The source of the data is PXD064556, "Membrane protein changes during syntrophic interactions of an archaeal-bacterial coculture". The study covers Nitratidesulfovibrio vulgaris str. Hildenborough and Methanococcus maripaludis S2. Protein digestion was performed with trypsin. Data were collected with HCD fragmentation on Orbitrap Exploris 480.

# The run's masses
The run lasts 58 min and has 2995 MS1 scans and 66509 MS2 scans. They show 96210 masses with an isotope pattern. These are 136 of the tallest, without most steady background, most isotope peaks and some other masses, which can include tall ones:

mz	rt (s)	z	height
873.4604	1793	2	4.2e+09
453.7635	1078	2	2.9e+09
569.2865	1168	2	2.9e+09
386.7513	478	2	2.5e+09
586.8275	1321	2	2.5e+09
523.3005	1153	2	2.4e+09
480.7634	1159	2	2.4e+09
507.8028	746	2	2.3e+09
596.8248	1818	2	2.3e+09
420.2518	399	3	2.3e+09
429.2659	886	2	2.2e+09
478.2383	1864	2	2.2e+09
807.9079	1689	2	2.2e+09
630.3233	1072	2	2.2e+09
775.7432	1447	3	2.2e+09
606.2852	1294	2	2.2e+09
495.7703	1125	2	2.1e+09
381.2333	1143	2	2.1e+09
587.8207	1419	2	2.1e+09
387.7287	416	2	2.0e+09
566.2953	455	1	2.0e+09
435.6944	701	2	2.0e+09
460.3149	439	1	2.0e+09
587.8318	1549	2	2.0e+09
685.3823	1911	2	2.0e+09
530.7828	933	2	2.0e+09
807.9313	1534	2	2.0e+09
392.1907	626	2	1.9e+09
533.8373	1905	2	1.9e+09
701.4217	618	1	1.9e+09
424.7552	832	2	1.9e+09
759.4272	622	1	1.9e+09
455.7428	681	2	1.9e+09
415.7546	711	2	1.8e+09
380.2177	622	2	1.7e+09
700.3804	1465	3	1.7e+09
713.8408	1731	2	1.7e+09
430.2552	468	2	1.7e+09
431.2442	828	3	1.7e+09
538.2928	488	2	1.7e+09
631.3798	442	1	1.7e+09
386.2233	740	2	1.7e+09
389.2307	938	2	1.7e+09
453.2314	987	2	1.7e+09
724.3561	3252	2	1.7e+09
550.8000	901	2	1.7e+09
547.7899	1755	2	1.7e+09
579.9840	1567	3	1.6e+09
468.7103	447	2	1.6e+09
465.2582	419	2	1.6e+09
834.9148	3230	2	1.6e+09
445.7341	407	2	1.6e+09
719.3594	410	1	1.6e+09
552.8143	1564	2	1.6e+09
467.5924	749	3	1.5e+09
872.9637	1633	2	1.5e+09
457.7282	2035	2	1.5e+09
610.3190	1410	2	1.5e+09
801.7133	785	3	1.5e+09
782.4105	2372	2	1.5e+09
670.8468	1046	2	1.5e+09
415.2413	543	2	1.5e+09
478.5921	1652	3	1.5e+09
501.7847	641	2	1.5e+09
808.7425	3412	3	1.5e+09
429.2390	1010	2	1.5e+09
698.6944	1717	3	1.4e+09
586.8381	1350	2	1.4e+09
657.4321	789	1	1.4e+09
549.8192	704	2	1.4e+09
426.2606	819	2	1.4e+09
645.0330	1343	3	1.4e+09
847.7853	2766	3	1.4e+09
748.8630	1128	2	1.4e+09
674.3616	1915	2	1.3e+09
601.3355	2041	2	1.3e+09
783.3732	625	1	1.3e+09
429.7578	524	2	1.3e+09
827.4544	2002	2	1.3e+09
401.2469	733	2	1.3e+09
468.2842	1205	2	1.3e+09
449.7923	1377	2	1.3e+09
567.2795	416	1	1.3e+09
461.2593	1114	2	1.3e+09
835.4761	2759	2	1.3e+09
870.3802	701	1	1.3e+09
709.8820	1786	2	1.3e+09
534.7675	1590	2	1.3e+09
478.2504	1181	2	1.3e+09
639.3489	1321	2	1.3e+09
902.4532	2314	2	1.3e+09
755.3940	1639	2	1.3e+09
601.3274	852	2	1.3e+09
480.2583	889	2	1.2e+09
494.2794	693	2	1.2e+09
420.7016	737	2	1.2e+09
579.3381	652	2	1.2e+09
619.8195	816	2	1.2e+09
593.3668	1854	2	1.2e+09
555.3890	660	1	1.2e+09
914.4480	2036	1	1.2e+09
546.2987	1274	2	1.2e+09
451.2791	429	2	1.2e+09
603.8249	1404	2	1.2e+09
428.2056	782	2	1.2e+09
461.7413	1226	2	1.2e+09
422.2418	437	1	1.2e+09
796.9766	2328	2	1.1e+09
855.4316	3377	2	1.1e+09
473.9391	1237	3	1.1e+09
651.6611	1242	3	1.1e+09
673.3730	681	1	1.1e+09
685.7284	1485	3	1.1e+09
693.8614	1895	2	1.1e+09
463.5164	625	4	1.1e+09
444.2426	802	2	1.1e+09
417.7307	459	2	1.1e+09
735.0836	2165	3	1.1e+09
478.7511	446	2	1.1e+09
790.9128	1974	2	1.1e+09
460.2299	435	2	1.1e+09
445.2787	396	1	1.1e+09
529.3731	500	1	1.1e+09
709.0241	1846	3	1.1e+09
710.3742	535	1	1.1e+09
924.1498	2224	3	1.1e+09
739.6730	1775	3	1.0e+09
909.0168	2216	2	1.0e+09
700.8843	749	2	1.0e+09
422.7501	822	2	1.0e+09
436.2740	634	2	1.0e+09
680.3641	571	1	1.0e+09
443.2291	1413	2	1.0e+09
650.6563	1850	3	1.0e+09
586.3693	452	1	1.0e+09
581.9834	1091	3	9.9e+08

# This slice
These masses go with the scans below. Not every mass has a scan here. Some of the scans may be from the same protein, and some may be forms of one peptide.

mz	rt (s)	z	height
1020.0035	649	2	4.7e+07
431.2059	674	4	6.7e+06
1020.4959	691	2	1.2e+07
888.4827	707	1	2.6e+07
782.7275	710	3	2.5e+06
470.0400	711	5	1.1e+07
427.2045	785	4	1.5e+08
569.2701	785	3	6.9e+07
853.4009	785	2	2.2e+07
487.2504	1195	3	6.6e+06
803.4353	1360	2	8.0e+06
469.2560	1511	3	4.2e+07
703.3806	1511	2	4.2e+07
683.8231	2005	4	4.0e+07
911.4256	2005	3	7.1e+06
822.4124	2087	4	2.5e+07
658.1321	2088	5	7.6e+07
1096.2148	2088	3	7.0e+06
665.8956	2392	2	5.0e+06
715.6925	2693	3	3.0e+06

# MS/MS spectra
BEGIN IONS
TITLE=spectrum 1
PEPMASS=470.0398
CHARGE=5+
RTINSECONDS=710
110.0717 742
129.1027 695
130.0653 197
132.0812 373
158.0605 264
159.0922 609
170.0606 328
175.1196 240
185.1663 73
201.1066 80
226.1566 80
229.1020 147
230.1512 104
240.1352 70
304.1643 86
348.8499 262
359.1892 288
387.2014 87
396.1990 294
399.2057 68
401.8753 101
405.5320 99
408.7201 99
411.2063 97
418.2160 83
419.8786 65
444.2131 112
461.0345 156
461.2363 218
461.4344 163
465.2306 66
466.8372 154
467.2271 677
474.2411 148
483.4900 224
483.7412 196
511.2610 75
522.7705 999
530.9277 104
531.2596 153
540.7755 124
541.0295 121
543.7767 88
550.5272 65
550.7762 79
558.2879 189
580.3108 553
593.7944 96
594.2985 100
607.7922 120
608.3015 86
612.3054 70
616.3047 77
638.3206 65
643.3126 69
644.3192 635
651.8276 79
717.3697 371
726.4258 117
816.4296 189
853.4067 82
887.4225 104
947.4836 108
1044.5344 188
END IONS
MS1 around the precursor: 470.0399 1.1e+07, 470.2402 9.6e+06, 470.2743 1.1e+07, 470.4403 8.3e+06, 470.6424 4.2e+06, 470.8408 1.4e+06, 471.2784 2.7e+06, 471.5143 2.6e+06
Putative IDs:
#1 WTKPKDHNSHAPMVHIYER (0.99)
From: YfbU family protein (DVU_0227, Q72FI6, Nitratidesulfovibrio vulgaris)
Assigned peaks:
m/z 110.0717: Imm-H
m/z 159.0922: Imm-W
m/z 175.1196: y1
m/z 201.1066: int PM-CO
m/z 226.1566: int KP
m/z 229.1020: int PM
m/z 230.1512: int TK
m/z 304.1643: y2
m/z 348.8499: y8 3+
m/z 359.1892: y5 2+
m/z 399.2057: b3-NH3
m/z 408.7201: y6 2+
m/z 411.2063: b10 3+
m/z 418.2160: y10 3+
m/z 465.2306: int PMVH
m/z 467.2271: y3
m/z 474.2411: y7 2+
m/z 522.7705: y8 2+
m/z 530.9277: y13 3+
m/z 531.2596: y13 3+ iso1
m/z 558.2879: y9 2+
m/z 580.3108: y4
m/z 607.7922: b10-NH3 2+
m/z 616.3047: b10 2+
m/z 643.3126: b11-NH3 2+
m/z 644.3192: y16 3+
m/z 651.8276: b11 2+
m/z 717.3697: y5
m/z 853.4067: y14 2+
m/z 947.4836: y7
m/z 1044.5344: y8

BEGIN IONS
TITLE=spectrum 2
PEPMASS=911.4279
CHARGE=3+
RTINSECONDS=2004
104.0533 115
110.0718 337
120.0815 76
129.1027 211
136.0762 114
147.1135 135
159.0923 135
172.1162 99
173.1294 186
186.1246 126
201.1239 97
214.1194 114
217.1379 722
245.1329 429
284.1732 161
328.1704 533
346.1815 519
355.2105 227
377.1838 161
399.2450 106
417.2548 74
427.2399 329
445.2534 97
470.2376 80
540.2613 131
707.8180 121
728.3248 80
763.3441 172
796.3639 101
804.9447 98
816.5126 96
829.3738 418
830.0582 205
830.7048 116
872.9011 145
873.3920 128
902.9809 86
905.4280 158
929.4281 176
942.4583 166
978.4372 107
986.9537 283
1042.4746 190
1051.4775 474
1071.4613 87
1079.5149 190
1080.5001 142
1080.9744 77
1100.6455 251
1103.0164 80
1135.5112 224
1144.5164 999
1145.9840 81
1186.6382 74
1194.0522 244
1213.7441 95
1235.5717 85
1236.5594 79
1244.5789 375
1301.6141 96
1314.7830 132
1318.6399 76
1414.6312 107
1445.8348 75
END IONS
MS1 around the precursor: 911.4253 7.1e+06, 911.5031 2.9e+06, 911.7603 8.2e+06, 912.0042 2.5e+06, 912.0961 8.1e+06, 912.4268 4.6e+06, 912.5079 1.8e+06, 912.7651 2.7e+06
Putative IDs:
#1 MLTVWEDLSKDGYDHLTEEDAHK (0.99)
From: YfbU family protein (DVU_0227, Q72FI6, Nitratidesulfovibrio vulgaris)
Assigned peaks:
m/z 104.0533: Imm-M
m/z 110.0718: Imm-H
m/z 129.1027: y1-H2O
m/z 136.0762: Imm-Y
m/z 147.1135: y1
m/z 159.0923: Imm-W
m/z 173.1294: int TV-CO
m/z 201.1239: int TV
m/z 217.1379: a2
m/z 245.1329: b2
m/z 284.1732: y2
m/z 328.1704: b3-H2O
m/z 346.1815: b3
m/z 355.2105: y3
m/z 417.2548: a4
m/z 427.2399: b4-H2O
m/z 445.2534: b4
m/z 470.2376: y4
m/z 540.2613: y9 2+
m/z 707.8180: y12 2+
m/z 728.3248: y6
m/z 796.3639: y20 3+
m/z 829.3738: y7
m/z 872.9011: y15 2+
m/z 905.4280: prec-H2O 3+
m/z 942.4583: y8
m/z 978.4372: y17-NH3 2+
m/z 986.9537: y17 2+
m/z 1042.4746: y18-H2O 2+
m/z 1051.4775: y18 2+
m/z 1079.5149: y9
m/z 1135.5112: y19-H2O 2+
m/z 1144.5164: y19 2+
m/z 1194.0522: y20 2+
m/z 1235.5717: y21-H2O 2+
m/z 1244.5789: y21 2+
m/z 1301.6141: b11-NH3
m/z 1318.6399: b11
m/z 1414.6312: y12

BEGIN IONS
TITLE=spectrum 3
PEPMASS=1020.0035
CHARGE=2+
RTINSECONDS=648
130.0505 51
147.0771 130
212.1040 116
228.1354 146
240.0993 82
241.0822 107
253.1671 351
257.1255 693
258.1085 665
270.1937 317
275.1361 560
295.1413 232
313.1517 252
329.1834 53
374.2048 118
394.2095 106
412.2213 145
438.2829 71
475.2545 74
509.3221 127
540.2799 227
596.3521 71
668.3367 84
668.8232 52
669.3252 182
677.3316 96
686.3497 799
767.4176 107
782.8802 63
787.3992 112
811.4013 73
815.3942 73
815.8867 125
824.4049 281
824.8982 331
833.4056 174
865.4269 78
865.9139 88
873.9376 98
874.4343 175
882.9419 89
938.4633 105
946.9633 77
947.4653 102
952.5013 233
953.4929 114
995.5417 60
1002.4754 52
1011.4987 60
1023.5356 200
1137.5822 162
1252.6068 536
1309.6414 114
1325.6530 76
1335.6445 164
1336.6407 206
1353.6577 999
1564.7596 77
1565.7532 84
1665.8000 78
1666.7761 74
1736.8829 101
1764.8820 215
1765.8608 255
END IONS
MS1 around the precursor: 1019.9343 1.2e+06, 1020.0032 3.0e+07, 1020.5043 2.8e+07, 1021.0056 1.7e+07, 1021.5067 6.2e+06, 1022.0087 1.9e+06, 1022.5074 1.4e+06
Putative IDs:
#1 IRPAASGNGQANDTPNTVQQ (0.99)
From: Lipoprotein (DVU_1990, Q72AK2, Nitratidesulfovibrio vulgaris)
Assigned peaks:
m/z 130.0505: y1-NH3
m/z 147.0771: y1
m/z 212.1040: int PN
m/z 228.1354: int VQ
m/z 253.1671: b2-NH3
m/z 257.1255: y2-H2O
m/z 258.1085: y2-NH3
m/z 270.1937: b2
m/z 275.1361: y2
m/z 295.1413: int TPN-H2O
m/z 313.1517: int TPN
m/z 329.1834: int TVQ
m/z 374.2048: y3
m/z 412.2213: int PNTV
m/z 438.2829: b4
m/z 475.2545: y4
m/z 509.3221: b5
m/z 540.2799: int PNTVQ
m/z 596.3521: b6
m/z 668.3367: y6-H2O
m/z 668.8232: b14-NH3 2+
m/z 669.3252: y6-NH3
m/z 677.3316: b14 2+
m/z 686.3497: y6
m/z 767.4176: b8
m/z 782.8802: b16 2+
m/z 787.3992: y7
m/z 824.4049: b17-H2O 2+
m/z 824.8982: b17-NH3 2+
m/z 833.4056: b17 2+
m/z 873.9376: b18-H2O 2+
m/z 874.4343: b18-H2O 2+ iso1
m/z 882.9419: b18 2+
m/z 938.4633: b19-NH3 2+
m/z 946.9633: b19 2+
m/z 947.4653: b19 2+ iso1
m/z 952.5013: b10
m/z 995.5417: a11
m/z 1011.4987: prec-NH3 2+
m/z 1023.5356: b11
m/z 1137.5822: b12
m/z 1252.6068: b13
m/z 1325.6530: a14
m/z 1335.6445: b14-H2O
m/z 1336.6407: b14-NH3
m/z 1353.6577: b14
m/z 1564.7596: b16
m/z 1565.7532: b16 iso1
m/z 1665.8000: b17
m/z 1736.8829: a18
m/z 1764.8820: b18

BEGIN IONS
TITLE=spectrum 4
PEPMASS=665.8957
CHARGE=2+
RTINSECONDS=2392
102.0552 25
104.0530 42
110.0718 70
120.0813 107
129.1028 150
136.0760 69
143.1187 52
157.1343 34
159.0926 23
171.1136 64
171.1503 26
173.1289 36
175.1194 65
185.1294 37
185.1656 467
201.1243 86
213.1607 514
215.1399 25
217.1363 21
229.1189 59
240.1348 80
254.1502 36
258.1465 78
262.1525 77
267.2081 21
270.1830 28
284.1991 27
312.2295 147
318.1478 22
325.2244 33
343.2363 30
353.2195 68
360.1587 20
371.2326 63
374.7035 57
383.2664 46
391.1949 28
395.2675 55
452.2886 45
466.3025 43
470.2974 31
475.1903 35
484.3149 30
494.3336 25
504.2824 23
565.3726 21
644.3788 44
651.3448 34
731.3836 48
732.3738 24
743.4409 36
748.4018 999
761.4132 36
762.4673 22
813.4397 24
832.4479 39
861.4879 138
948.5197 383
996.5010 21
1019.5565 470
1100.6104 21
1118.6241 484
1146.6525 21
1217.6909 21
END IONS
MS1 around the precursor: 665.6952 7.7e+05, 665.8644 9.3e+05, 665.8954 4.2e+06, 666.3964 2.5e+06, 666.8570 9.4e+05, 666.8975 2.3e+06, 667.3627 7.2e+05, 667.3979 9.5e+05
Putative IDs:
#1 LVVASLPFLESR (0.99)
From: Lipoprotein (DVU_1990, Q72AK2, Nitratidesulfovibrio vulgaris)
Assigned peaks:
m/z 102.0552: Imm-E
m/z 120.0813: Imm-F
m/z 143.1187: int VA-CO
m/z 171.1136: int VA
m/z 173.1289: int SL-CO
m/z 175.1194: y1
m/z 185.1656: a2
m/z 201.1243: int SL
m/z 213.1607: b2
m/z 240.1348: int VAS-H2O
m/z 258.1465: int VAS
m/z 262.1525: y2
m/z 270.1830: int VVA
m/z 312.2295: b3
m/z 371.2326: int VASL
m/z 374.7035: y6 2+
m/z 383.2664: b4
m/z 391.1949: y3
m/z 452.2886: b5-H2O
m/z 470.2974: b5
m/z 504.2824: y4
m/z 565.3726: b6-H2O
m/z 651.3448: y5
m/z 748.4018: y6
m/z 861.4879: y7
m/z 948.5197: y8
m/z 1019.5565: y9
m/z 1100.6104: y10-H2O
m/z 1118.6241: y10
m/z 1217.6909: y11

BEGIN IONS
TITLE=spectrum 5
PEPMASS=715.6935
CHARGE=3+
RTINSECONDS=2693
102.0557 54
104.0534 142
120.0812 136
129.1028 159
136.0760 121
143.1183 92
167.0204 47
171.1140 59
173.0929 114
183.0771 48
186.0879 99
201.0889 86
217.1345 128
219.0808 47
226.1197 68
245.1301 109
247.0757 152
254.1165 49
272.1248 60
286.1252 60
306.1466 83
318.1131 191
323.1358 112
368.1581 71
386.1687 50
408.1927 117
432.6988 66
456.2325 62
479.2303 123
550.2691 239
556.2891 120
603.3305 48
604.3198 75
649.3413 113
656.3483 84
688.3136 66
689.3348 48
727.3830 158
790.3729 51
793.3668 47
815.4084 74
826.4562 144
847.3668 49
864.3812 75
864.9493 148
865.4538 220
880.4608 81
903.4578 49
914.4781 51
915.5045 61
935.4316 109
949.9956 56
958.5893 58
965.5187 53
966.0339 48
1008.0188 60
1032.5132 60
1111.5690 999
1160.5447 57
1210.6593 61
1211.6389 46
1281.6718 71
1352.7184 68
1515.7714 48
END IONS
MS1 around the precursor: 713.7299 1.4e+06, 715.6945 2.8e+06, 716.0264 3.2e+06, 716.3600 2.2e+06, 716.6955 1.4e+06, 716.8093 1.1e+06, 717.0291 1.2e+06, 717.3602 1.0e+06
Putative IDs:
#1 MDAVVENLLQELADGRDEK (0.90)
From: Uncharacterized protein (DVU_2020, Q72AH5, Nitratidesulfovibrio vulgaris)
Assigned peaks:
m/z 102.0557: Imm-E
m/z 104.0534: Imm-M
m/z 129.1028: y1-H2O
m/z 219.0808: a2
m/z 247.0757: b2
m/z 318.1131: b3
m/z 790.3729: y7
m/z 815.4084: y14 2+
m/z 864.9493: y15 2+
m/z 865.4538: y15 2+ iso1
m/z 903.4578: y8
m/z 914.4781: y16 2+
m/z 949.9956: y17 2+
m/z 1032.5132: y9
m/z 1160.5447: y10

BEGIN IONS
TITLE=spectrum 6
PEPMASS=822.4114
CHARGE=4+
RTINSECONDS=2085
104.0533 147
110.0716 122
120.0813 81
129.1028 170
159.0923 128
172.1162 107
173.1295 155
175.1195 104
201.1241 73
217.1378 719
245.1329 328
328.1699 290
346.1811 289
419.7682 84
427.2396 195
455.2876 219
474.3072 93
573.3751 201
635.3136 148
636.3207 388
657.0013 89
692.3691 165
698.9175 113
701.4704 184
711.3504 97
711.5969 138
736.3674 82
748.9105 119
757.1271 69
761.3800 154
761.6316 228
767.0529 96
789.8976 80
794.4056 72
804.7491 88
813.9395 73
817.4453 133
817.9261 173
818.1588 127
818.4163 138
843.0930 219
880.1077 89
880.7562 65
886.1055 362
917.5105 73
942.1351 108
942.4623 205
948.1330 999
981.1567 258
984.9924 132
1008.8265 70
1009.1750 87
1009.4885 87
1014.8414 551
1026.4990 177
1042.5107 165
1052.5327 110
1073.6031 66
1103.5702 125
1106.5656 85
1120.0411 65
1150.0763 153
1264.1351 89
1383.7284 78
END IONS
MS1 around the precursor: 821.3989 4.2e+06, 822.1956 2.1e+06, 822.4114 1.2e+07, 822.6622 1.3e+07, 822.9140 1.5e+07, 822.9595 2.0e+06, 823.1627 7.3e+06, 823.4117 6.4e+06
Compared with scan 2, this peptide measures about 554.35 Da heavier. The peaks in common include scan 2's b2 and b3. Shifted by that mass, divided by the ion's charge: that scan's y1 to 701.4704 (y6 here), y7 to 1383.7284 (y12 here), y9 2+ to 817.4453 (y14 2+ here), y12 2+ to 984.9924 (y17 2+ here), y15 2+ to 1150.0763 (y20 2+ here).
Putative IDs:
#1 MLTVWEDLSKDGYDHLTEEDAHKVLSVR (0.99)
From: YfbU family protein (DVU_0227, Q72FI6, Nitratidesulfovibrio vulgaris)
Assigned peaks:
m/z 104.0533: Imm-M
m/z 110.0716: Imm-H
m/z 159.0923: Imm-W
m/z 173.1295: int TV-CO
m/z 175.1195: y1
m/z 201.1241: int TV
m/z 217.1378: a2
m/z 245.1329: b2
m/z 328.1699: b3-H2O
m/z 346.1811: b3
m/z 419.7682: y7 2+
m/z 427.2396: b4-H2O
m/z 455.2876: y8 2+
m/z 474.3072: y4
m/z 573.3751: y5
m/z 657.0013: y17 3+
m/z 692.3691: y12 2+
m/z 701.4704: y6
m/z 748.9105: y13 2+
m/z 761.3800: y26 4+
m/z 761.6316: y26 4+ iso1
m/z 767.0529: y20 3+
m/z 804.7491: y21 3+
m/z 817.4453: y14 2+
m/z 818.1588: prec-NH3 4+
m/z 818.4163: prec-NH3 4+ iso1
m/z 843.0930: y22 3+
m/z 886.1055: y23 3+
m/z 948.1330: y24 3+
m/z 981.1567: y25 3+
m/z 984.9924: y17 2+
m/z 1014.8414: y26 3+
m/z 1042.5107: y18 2+
m/z 1052.5327: y27 3+
m/z 1106.5656: y19 2+
m/z 1150.0763: y20 2+
m/z 1264.1351: y22 2+
m/z 1383.7284: y12

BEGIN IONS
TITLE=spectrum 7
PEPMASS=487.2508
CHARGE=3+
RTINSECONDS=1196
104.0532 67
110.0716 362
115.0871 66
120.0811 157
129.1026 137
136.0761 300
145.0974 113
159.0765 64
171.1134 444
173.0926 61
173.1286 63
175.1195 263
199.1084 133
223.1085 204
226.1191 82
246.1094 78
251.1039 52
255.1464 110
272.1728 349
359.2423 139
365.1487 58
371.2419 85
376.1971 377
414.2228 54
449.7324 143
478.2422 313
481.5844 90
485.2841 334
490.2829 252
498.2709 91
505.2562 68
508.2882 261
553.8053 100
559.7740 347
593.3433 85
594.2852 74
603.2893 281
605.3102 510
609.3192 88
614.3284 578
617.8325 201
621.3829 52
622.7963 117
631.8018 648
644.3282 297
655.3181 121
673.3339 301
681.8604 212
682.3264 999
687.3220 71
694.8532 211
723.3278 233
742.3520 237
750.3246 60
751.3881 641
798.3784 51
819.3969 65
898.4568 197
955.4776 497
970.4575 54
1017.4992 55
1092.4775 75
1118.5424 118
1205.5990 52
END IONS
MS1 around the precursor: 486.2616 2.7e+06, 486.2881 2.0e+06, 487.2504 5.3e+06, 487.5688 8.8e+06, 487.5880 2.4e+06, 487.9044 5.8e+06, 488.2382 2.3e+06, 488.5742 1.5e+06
Putative IDs: no peptide assigned

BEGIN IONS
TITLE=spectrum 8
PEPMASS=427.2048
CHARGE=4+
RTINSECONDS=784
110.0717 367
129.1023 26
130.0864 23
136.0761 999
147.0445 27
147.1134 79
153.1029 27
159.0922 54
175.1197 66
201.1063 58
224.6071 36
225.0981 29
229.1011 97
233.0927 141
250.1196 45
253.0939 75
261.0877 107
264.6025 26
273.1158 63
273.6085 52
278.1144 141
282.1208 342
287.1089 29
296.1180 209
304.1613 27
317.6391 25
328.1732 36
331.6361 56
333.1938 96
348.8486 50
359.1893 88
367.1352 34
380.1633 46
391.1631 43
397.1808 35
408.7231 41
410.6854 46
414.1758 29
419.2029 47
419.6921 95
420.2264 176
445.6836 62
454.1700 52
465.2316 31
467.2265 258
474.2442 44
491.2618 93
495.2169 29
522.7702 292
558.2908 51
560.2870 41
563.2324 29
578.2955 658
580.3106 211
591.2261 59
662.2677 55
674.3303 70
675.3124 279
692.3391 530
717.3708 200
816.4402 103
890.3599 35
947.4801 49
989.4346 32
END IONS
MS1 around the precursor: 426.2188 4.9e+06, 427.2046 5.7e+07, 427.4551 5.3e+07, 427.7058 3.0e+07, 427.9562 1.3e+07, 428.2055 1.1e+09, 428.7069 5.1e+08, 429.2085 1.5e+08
Relative to scan 1, the neutral mass is about 640.37 Da lighter. Recurring here: scan 1's y5, y5 2+, y6 2+, y7, y7 2+, y8 2+, y8 3+ and y9 2+. Moved by the same mass, divided by the ion's charge: that scan's b10 2+ to 296.1180 (b5 2+ here), b11 2+ to 331.6361 (b6 2+ here).
Putative IDs:
#1 DHNSHAPMVHIYER (0.99)
From: YfbU family protein (DVU_0227, Q72FI6, Nitratidesulfovibrio vulgaris)
Assigned peaks:
m/z 110.0717: Imm-H
m/z 136.0761: Imm-Y
m/z 175.1197: y1
m/z 201.1063: int PM-CO
m/z 225.0981: a2
m/z 229.1011: int PM
m/z 253.0939: b2
m/z 296.1180: b5 2+
m/z 304.1613: y2
m/z 331.6361: b6 2+
m/z 348.8486: y8 3+
m/z 359.1893: y5 2+
m/z 367.1352: b3
m/z 380.1633: b7 2+
m/z 408.7231: y6 2+
m/z 445.6836: b8 2+
m/z 454.1700: b4
m/z 465.2316: int PMVH
m/z 467.2265: y3
m/z 474.2442: y7 2+
m/z 495.2169: b9 2+
m/z 522.7702: y8 2+
m/z 558.2908: y9 2+
m/z 563.2324: a5
m/z 580.3106: y4
m/z 591.2261: b5
m/z 662.2677: b6
m/z 717.3708: y5
m/z 816.4402: y6
m/z 890.3599: b8
m/z 947.4801: y7
m/z 989.4346: b9

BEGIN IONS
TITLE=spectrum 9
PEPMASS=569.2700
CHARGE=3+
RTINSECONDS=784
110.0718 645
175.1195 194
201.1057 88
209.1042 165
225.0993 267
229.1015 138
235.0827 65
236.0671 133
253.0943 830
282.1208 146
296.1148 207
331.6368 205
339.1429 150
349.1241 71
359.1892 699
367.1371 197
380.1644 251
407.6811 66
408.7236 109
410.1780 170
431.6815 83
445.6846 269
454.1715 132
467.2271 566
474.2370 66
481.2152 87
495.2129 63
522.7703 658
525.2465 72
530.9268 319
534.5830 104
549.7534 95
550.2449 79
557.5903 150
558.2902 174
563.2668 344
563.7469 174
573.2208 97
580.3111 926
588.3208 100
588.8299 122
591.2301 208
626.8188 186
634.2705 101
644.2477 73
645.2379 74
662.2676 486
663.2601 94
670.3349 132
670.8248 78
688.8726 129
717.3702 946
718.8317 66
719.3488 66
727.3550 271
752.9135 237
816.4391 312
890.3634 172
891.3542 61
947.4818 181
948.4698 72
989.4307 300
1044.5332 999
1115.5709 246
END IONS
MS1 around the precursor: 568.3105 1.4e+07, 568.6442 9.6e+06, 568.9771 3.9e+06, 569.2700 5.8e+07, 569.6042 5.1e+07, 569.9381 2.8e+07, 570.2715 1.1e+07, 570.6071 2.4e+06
The same neutral mass as scan 8, at another charge and at about the same time. The peaks in common include that scan's y4, y5, y5 2+, y6, y6 2+, y7, y8 2+ and y9 2+.
Putative IDs:
#1 DHNSHAPMVHIYER (0.99)
From: YfbU family protein (DVU_0227, Q72FI6, Nitratidesulfovibrio vulgaris)
Assigned peaks:
m/z 110.0718: Imm-H
m/z 175.1195: y1
m/z 201.1057: int PM-CO
m/z 209.1042: int HA
m/z 225.0993: a2
m/z 229.1015: int PM
m/z 235.0827: b2-H2O
m/z 253.0943: b2
m/z 296.1148: b5 2+
m/z 331.6368: b6 2+
m/z 339.1429: a3
m/z 349.1241: b3-H2O
m/z 359.1892: y5 2+
m/z 367.1371: b3
m/z 380.1644: b7 2+
m/z 408.7236: y6 2+
m/z 410.1780: int NSHA
m/z 445.6846: b8 2+
m/z 454.1715: b4
m/z 467.2271: y3
m/z 522.7703: y8 2+
m/z 530.9268: y13 3+
m/z 558.2902: y9 2+
m/z 563.2668: prec-H2O 3+
m/z 563.7469: b10 2+
m/z 573.2208: b5-H2O
m/z 580.3111: y4
m/z 591.2301: b5
m/z 626.8188: y10 2+
m/z 634.2705: a6
m/z 645.2379: b6-NH3
m/z 662.2676: b6
m/z 670.3349: y11 2+
m/z 717.3702: y5
m/z 727.3550: y12 2+
m/z 816.4391: y6
m/z 890.3634: b8
m/z 947.4818: y7
m/z 989.4307: b9
m/z 1044.5332: y8
m/z 1115.5709: y9

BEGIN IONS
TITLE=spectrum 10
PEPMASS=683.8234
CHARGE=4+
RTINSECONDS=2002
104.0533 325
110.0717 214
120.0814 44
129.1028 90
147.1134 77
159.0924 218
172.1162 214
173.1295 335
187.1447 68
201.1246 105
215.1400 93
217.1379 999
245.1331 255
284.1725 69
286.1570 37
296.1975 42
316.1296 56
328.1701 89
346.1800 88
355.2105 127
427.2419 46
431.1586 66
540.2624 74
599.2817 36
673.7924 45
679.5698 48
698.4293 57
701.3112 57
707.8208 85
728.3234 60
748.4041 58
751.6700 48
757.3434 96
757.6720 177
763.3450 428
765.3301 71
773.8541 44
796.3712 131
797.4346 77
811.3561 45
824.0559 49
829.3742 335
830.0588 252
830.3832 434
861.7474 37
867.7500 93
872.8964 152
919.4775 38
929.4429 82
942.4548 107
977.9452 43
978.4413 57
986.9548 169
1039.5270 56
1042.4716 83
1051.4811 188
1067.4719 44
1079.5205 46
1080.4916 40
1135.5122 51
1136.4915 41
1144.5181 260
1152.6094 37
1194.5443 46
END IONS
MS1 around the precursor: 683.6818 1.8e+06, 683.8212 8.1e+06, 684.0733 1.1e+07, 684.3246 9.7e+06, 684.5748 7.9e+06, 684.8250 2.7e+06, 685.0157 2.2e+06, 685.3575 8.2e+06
The same neutral mass as scan 2, in a different charge state and at about the same time. Shared peaks include scan 2's y9, y9 2+, y12 2+, y15 2+, y17 2+, y18 2+, y19 2+ and y20 3+.
Putative IDs:
#1 MLTVWEDLSKDGYDHLTEEDAHK (0.99)
From: YfbU family protein (DVU_0227, Q72FI6, Nitratidesulfovibrio vulgaris)
Assigned peaks:
m/z 104.0533: Imm-M
m/z 110.0717: Imm-H
m/z 129.1028: y1-H2O
m/z 147.1134: y1
m/z 159.0924: Imm-W
m/z 173.1295: int TV-CO
m/z 187.1447: int LT-CO
m/z 201.1246: int TV
m/z 215.1400: int LT
m/z 217.1379: a2
m/z 245.1331: b2
m/z 284.1725: y2
m/z 286.1570: int VW
m/z 316.1296: int WE
m/z 328.1701: b3-H2O
m/z 346.1800: b3
m/z 355.2105: y3
m/z 427.2419: b4-H2O
m/z 431.1586: int WED
m/z 540.2624: y9 2+
m/z 599.2817: y5
m/z 679.5698: prec-NH3 4+
m/z 701.3112: y18 3+
m/z 707.8208: y12 2+
m/z 728.3234: y6
m/z 763.3450: y19 3+
m/z 765.3301: y13 2+
m/z 796.3712: y20 3+
m/z 811.3561: y7-H2O
m/z 829.3742: y7
m/z 830.0588: y21 3+
m/z 867.7500: y22 3+
m/z 872.8964: y15 2+
m/z 929.4429: y16 2+
m/z 942.4548: y8
m/z 977.9452: y17-H2O 2+
m/z 978.4413: y17-NH3 2+
m/z 986.9548: y17 2+
m/z 1042.4716: y18-H2O 2+
m/z 1051.4811: y18 2+
m/z 1079.5205: y9
m/z 1135.5122: y19-H2O 2+
m/z 1144.5181: y19 2+
m/z 1194.5443: y10

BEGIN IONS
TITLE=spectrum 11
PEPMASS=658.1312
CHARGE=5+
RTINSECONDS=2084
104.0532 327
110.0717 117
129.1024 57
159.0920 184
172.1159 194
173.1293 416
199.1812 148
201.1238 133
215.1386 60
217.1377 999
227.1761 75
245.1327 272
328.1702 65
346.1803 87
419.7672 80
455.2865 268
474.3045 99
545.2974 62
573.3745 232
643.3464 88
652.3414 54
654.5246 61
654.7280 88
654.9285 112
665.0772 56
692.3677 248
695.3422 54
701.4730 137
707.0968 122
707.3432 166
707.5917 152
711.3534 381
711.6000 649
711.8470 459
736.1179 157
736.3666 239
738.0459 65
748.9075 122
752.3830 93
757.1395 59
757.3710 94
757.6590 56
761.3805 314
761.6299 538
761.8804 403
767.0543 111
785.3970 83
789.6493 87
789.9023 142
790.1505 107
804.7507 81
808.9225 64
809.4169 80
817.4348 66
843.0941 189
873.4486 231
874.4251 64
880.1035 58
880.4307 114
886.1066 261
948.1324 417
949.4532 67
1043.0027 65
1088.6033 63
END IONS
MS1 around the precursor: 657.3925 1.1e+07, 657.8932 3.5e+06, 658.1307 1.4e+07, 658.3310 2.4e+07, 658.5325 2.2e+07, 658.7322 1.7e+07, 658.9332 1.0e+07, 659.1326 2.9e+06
Same neutral mass as scan 6, in a different charge state and at about the same time. The peaks in common include scan 6's y12 2+, y13 2+, y14 2+, y20 3+, y21 3+, y22 3+, y23 3+ and y24 3+.
Putative IDs:
#1 MLTVWEDLSKDGYDHLTEEDAHKVLSVR (0.99)
From: YfbU family protein (DVU_0227, Q72FI6, Nitratidesulfovibrio vulgaris)
Assigned peaks:
m/z 104.0532: Imm-M
m/z 110.0717: Imm-H
m/z 159.0920: Imm-W
m/z 173.1293: int TV-CO
m/z 201.1238: int TV
m/z 215.1386: int LT
m/z 217.1377: a2
m/z 245.1327: b2
m/z 328.1702: b3-H2O
m/z 346.1803: b3
m/z 419.7672: y7 2+
m/z 455.2865: y8 2+
m/z 474.3045: y4
m/z 545.2974: y14 3+
m/z 573.3745: y5
m/z 654.5246: prec-H2O 5+
m/z 654.7280: prec-NH3 5+
m/z 654.9285: prec-NH3 5+ iso1
m/z 692.3677: y12 2+
m/z 695.3422: y18 3+
m/z 701.4730: y6
m/z 738.0459: y19 3+
m/z 748.9075: y13 2+
m/z 767.0543: y20 3+
m/z 804.7507: y21 3+
m/z 808.9225: y14-NH3 2+
m/z 809.4169: y14-NH3 2+ iso1
m/z 817.4348: y14 2+
m/z 843.0941: y22 3+
m/z 886.1066: y23 3+
m/z 948.1324: y24 3+

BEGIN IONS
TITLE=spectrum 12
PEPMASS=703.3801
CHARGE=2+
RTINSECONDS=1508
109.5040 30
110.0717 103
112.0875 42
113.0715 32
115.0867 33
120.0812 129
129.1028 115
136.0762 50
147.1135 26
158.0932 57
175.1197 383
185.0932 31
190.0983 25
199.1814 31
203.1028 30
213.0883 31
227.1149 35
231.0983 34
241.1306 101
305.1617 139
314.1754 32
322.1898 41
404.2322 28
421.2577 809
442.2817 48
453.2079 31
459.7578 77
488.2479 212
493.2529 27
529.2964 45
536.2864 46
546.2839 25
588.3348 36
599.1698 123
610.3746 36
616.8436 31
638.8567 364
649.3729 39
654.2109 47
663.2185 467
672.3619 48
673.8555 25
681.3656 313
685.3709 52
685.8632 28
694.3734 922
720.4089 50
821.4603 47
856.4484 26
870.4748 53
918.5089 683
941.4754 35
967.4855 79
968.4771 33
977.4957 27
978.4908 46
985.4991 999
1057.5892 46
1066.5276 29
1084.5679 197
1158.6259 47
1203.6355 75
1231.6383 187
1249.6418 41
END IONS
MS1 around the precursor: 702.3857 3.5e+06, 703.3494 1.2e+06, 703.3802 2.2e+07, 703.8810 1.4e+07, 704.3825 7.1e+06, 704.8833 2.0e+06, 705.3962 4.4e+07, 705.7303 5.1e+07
Putative IDs:
#1 ETTRPTALDVFR (0.99)
From: Lipoprotein (DVU_1990, Q72AK2, Nitratidesulfovibrio vulgaris)
Assigned peaks:
m/z 112.0875: Imm-R-NH3
m/z 120.0812: Imm-F
m/z 158.0932: y1-NH3
m/z 175.1197: y1
m/z 203.1028: a2
m/z 213.0883: b2-H2O
m/z 231.0983: b2
m/z 305.1617: y2-NH3
m/z 322.1898: y2
m/z 404.2322: y3-NH3
m/z 421.2577: y3
m/z 459.7578: y8 2+
m/z 488.2479: b4
m/z 493.2529: b9 2+
m/z 529.2964: y9-NH3 2+
m/z 536.2864: y4
m/z 588.3348: y10 2+
m/z 638.8567: y11 2+
m/z 649.3729: y5
m/z 694.3734: prec-H2O 2+
m/z 720.4089: y6
m/z 821.4603: y7
m/z 870.4748: b8
m/z 918.5089: y8
m/z 967.4855: b9-H2O
m/z 968.4771: b9-NH3
m/z 985.4991: b9
m/z 1057.5892: y9-NH3
m/z 1084.5679: b10
m/z 1158.6259: y10-NH3
m/z 1203.6355: a11
m/z 1231.6383: b11

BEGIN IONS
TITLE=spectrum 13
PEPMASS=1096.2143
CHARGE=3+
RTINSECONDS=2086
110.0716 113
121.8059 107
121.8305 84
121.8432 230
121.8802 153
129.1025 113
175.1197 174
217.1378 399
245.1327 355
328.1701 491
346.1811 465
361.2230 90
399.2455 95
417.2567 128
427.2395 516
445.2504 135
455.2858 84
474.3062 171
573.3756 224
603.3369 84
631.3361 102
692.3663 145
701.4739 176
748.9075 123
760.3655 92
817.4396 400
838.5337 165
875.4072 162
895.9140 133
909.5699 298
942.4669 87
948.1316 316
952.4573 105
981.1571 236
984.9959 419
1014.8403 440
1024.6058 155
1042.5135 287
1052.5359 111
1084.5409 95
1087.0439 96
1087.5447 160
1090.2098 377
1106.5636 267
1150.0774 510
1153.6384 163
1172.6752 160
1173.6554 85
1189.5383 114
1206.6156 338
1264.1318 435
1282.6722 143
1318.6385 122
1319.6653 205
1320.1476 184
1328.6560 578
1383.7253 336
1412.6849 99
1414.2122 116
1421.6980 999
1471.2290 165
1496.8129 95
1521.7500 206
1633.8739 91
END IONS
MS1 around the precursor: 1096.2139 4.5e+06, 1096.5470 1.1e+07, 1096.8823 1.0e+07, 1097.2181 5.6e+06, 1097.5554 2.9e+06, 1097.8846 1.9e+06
Same neutral mass as scan 11, at another charge and at about the same time. The peaks in common include scan 11's b3, y4, y5, y6, y8 2+, y12 2+, y13 2+ and y14 2+.
Putative IDs:
#1 MLTVWEDLSKDGYDHLTEEDAHKVLSVR (0.99)
From: YfbU family protein (DVU_0227, Q72FI6, Nitratidesulfovibrio vulgaris)
Assigned peaks:
m/z 110.0716: Imm-H
m/z 175.1197: y1
m/z 217.1378: a2
m/z 245.1327: b2
m/z 328.1701: b3-H2O
m/z 346.1811: b3
m/z 361.2230: y3
m/z 417.2567: a4
m/z 427.2395: b4-H2O
m/z 445.2504: b4
m/z 455.2858: y8 2+
m/z 474.3062: y4
m/z 573.3756: y5
m/z 603.3369: a5
m/z 631.3361: b5
m/z 692.3663: y12 2+
m/z 701.4739: y6
m/z 748.9075: y13 2+
m/z 760.3655: b6
m/z 817.4396: y14 2+
m/z 838.5337: y7
m/z 875.4072: b7
m/z 895.9140: b15 2+
m/z 909.5699: y8
m/z 952.4573: b16 2+
m/z 981.1571: y25 3+
m/z 984.9959: y17 2+
m/z 1014.8403: y26 3+
m/z 1024.6058: y9
m/z 1042.5135: y18 2+
m/z 1052.5359: y27 3+
m/z 1090.2098: prec-H2O 3+
m/z 1106.5636: y19 2+
m/z 1150.0774: y20 2+
m/z 1153.6384: y10
m/z 1189.5383: b20 2+
m/z 1206.6156: y21 2+
m/z 1264.1318: y22 2+
m/z 1282.6722: y11
m/z 1318.6385: b11
m/z 1319.6653: y23-H2O 2+
m/z 1320.1476: y23-NH3 2+
m/z 1328.6560: y23 2+
m/z 1383.7253: y12
m/z 1412.6849: y24-H2O 2+
m/z 1421.6980: y24 2+
m/z 1471.2290: y25 2+
m/z 1496.8129: y13
m/z 1521.7500: y26 2+
m/z 1633.8739: y14

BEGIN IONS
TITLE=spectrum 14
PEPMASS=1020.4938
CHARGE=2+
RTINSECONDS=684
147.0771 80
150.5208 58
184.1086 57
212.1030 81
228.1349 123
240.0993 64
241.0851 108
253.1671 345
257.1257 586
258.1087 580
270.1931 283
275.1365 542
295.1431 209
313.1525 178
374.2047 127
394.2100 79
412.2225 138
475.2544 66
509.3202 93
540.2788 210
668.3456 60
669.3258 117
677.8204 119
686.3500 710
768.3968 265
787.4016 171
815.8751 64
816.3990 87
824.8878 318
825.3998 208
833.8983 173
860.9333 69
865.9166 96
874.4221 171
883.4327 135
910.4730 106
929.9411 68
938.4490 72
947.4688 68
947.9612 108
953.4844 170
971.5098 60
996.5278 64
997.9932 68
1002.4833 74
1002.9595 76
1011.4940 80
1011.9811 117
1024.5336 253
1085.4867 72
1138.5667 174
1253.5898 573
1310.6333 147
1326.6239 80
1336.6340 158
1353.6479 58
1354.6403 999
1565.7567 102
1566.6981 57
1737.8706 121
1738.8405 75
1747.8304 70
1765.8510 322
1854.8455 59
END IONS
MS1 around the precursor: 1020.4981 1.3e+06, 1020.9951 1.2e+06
Relative to scan 3, this peptide measures about 0.98 Da heavier. Recurring here: scan 3's b2, b5, y1, y2, y3, y4, y6 and y7. Shifted by that mass: scan 3's b8 to 768.3968, b10 to 953.4844, b11 to 1024.5336, b12 to 1138.5667, b13 to 1253.5898.
Putative IDs:
#1 IRPAASGN[Deamidated]GQANDTPNTVQQ (0.95)
From: Lipoprotein (DVU_1990, Q72AK2, Nitratidesulfovibrio vulgaris)
Assigned peaks:
m/z 147.0771: y1
m/z 184.1086: int PN-CO
m/z 212.1030: int PN
m/z 228.1349: int VQ
m/z 253.1671: b2-NH3
m/z 257.1257: y2-H2O
m/z 258.1087: y2-NH3
m/z 270.1931: b2
m/z 275.1365: y2
m/z 295.1431: int TPN-H2O
m/z 313.1525: int TPN
m/z 374.2047: y3
m/z 412.2225: int PNTV
m/z 475.2544: y4
m/z 509.3202: b5
m/z 540.2788: int PNTVQ
m/z 668.3456: y6-H2O
m/z 669.3258: y6-NH3
m/z 677.8204: b14 2+
m/z 686.3500: y6
m/z 768.3968: b8
m/z 787.4016: y7
m/z 824.8878: b17-H2O 2+
m/z 833.8983: b17 2+
m/z 874.4221: b18-H2O 2+
m/z 883.4327: b18 2+
m/z 938.4490: b19-H2O 2+
m/z 947.4688: b19 2+
m/z 953.4844: b10
m/z 996.5278: a11
m/z 1011.4940: prec-H2O 2+
m/z 1011.9811: prec-NH3 2+
m/z 1024.5336: b11
m/z 1138.5667: b12
m/z 1253.5898: b13
m/z 1336.6340: b14-H2O
m/z 1354.6403: b14
m/z 1565.7567: b16
m/z 1737.8706: a18
m/z 1747.8304: b18-H2O
m/z 1765.8510: b18

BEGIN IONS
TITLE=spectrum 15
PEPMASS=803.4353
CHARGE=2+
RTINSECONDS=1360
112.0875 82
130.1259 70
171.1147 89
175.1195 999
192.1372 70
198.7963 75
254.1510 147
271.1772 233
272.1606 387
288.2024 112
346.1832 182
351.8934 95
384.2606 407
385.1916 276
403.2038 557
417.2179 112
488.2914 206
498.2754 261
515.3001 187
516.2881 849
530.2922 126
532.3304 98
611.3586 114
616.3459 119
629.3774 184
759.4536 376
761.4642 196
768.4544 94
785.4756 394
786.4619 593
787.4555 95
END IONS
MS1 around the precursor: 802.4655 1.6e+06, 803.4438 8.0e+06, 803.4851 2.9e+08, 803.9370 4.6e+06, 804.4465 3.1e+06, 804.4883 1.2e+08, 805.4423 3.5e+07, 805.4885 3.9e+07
Putative IDs: no reliable match

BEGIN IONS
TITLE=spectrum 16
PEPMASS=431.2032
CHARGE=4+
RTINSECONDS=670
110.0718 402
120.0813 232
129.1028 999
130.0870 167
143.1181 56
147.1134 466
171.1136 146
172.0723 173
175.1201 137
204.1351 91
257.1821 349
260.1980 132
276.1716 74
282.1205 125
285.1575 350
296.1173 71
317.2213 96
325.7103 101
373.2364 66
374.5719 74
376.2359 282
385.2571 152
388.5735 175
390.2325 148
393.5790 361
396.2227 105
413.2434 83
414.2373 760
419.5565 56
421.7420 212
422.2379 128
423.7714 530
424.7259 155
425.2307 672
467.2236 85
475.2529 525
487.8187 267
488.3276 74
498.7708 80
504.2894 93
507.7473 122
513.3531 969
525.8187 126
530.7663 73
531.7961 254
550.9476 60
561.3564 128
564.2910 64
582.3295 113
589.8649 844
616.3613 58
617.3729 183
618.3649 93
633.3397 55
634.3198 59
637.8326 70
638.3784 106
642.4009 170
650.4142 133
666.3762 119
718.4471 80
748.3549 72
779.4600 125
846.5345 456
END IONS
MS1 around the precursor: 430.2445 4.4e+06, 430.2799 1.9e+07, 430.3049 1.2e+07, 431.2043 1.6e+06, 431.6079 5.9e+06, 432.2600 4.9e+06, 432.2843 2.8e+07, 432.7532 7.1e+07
Compared with scan 8, this peptide measures about 15.99 Da heavier. The peaks in common include that scan's b5 2+, y1 and y3. Shifted by that mass, divided by the ion's charge: that scan's y8 2+ to 530.7663.
Putative IDs:
#1 DHNSHAPM[Oxidation]VHIYER (0.90)
From: YfbU family protein (DVU_0227, Q72FI6, Nitratidesulfovibrio vulgaris)
Assigned peaks:
m/z 110.0718: Imm-H
m/z 175.1201: y1
m/z 296.1173: b5 2+
m/z 467.2236: y3
m/z 530.7663: y8 2+
Apparently also in the isolation window: LGFKPVHPIRK (3+, m/z 431.28): y1 147.1134, b2 171.1136, y4 513.3531, b6 642.4009, y5 650.4142, b7 779.4600, y7 846.5345

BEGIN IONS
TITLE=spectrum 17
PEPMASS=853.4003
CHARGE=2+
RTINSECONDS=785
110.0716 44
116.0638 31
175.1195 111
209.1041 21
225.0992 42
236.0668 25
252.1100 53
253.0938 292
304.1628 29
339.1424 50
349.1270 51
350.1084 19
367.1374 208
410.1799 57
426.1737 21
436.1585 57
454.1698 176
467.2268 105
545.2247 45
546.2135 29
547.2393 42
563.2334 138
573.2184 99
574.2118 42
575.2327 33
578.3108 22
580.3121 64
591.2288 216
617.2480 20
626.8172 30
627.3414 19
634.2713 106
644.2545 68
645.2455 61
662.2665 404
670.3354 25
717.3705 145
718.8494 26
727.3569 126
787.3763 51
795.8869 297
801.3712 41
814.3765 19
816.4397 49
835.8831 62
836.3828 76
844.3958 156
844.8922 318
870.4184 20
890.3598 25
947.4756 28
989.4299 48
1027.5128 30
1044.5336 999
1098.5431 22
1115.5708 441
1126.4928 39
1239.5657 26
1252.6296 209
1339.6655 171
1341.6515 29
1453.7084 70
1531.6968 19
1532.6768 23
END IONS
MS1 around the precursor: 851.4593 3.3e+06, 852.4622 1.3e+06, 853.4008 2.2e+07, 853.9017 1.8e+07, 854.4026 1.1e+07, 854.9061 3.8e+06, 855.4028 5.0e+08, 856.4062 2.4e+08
Same neutral mass as scan 9, at another charge and at about the same time. Recurring here: that scan's y5, y6, y7, y8, y9, y10 2+, y11 2+ and y12 2+.
Putative IDs:
#1 DHNSHAPMVHIYER (0.99)
From: YfbU family protein (DVU_0227, Q72FI6, Nitratidesulfovibrio vulgaris)
Assigned peaks:
m/z 110.0716: Imm-H
m/z 175.1195: y1
m/z 209.1041: int HA
m/z 225.0992: a2
m/z 252.1100: int HN
m/z 253.0938: b2
m/z 304.1628: y2
m/z 339.1424: a3
m/z 349.1270: b3-H2O
m/z 350.1084: b3-NH3
m/z 367.1374: b3
m/z 410.1799: int NSHA
m/z 426.1737: a4
m/z 436.1585: b4-H2O
m/z 454.1698: b4
m/z 467.2268: y3
m/z 563.2334: a5
m/z 573.2184: b5-H2O
m/z 578.3108: int PMVHI
m/z 580.3121: y4
m/z 591.2288: b5
m/z 626.8172: y10 2+
m/z 634.2713: a6
m/z 644.2545: b6-H2O
m/z 645.2455: b6-NH3
m/z 662.2665: b6
m/z 670.3354: y11 2+
m/z 717.3705: y5
m/z 718.8494: y12-NH3 2+
m/z 727.3569: y12 2+
m/z 787.3763: y13-NH3 2+
m/z 795.8869: y13 2+
m/z 816.4397: y6
m/z 844.3958: prec-H2O 2+
m/z 844.8922: prec-NH3 2+
m/z 890.3598: b8
m/z 947.4756: y7
m/z 989.4299: b9
m/z 1027.5128: y8-NH3
m/z 1044.5336: y8
m/z 1098.5431: y9-NH3
m/z 1115.5708: y9
m/z 1126.4928: b10
m/z 1239.5657: b11
m/z 1252.6296: y10
m/z 1339.6655: y11
m/z 1453.7084: y12

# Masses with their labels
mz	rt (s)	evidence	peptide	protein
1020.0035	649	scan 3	IRPAASGNGQANDTPNTVQQ	Lipoprotein (Q72AK2)
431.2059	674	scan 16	DHNSHAPM[Oxidation]VHIYER	YfbU family protein (Q72FI6)
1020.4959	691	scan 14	IRPAASGN[Deamidated]GQANDTPNTVQQ	Lipoprotein (Q72AK2)
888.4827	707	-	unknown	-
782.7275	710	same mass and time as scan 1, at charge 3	WTKPKDHNSHAPMVHIYER	YfbU family protein (Q72FI6)
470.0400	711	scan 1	WTKPKDHNSHAPMVHIYER	YfbU family protein (Q72FI6)
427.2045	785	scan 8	DHNSHAPMVHIYER	YfbU family protein (Q72FI6)
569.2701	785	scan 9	DHNSHAPMVHIYER	YfbU family protein (Q72FI6)
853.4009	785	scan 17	DHNSHAPMVHIYER	YfbU family protein (Q72FI6)
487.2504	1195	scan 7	unknown	-
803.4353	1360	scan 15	unknown	-
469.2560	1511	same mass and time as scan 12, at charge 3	ETTRPTALDVFR	Lipoprotein (Q72AK2)
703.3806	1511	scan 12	ETTRPTALDVFR	Lipoprotein (Q72AK2)
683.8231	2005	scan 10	MLTVWEDLSKDGYDHLTEEDAHK	YfbU family protein (Q72FI6)
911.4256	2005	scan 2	MLTVWEDLSKDGYDHLTEEDAHK	YfbU family protein (Q72FI6)
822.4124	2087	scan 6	MLTVWEDLSKDGYDHLTEEDAHKVLSVR	YfbU family protein (Q72FI6)
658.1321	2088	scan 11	MLTVWEDLSKDGYDHLTEEDAHKVLSVR	YfbU family protein (Q72FI6)
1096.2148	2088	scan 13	MLTVWEDLSKDGYDHLTEEDAHKVLSVR	YfbU family protein (Q72FI6)
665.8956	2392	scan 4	LVVASLPFLESR	Lipoprotein (Q72AK2)
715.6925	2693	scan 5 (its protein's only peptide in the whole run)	MDAVVENLLQELADGRDEK	Uncharacterized protein (Q72AH5) (rests on one peptide)

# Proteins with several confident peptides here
- Scans 1, 2, 6, 8, 9, 10, 11, 13, 16 and 17: 4 peptides of YfbU family protein (DVU_0227, Q72FI6, Nitratidesulfovibrio vulgaris). These scans cover residues 125-171 of its 176 residues.
- Scans 3, 4, 12 and 14: 3 peptides of Lipoprotein (DVU_1990, Q72AK2, Nitratidesulfovibrio vulgaris). These scans cover residues 23-34, 75-86 and 196-215 of its 215 residues.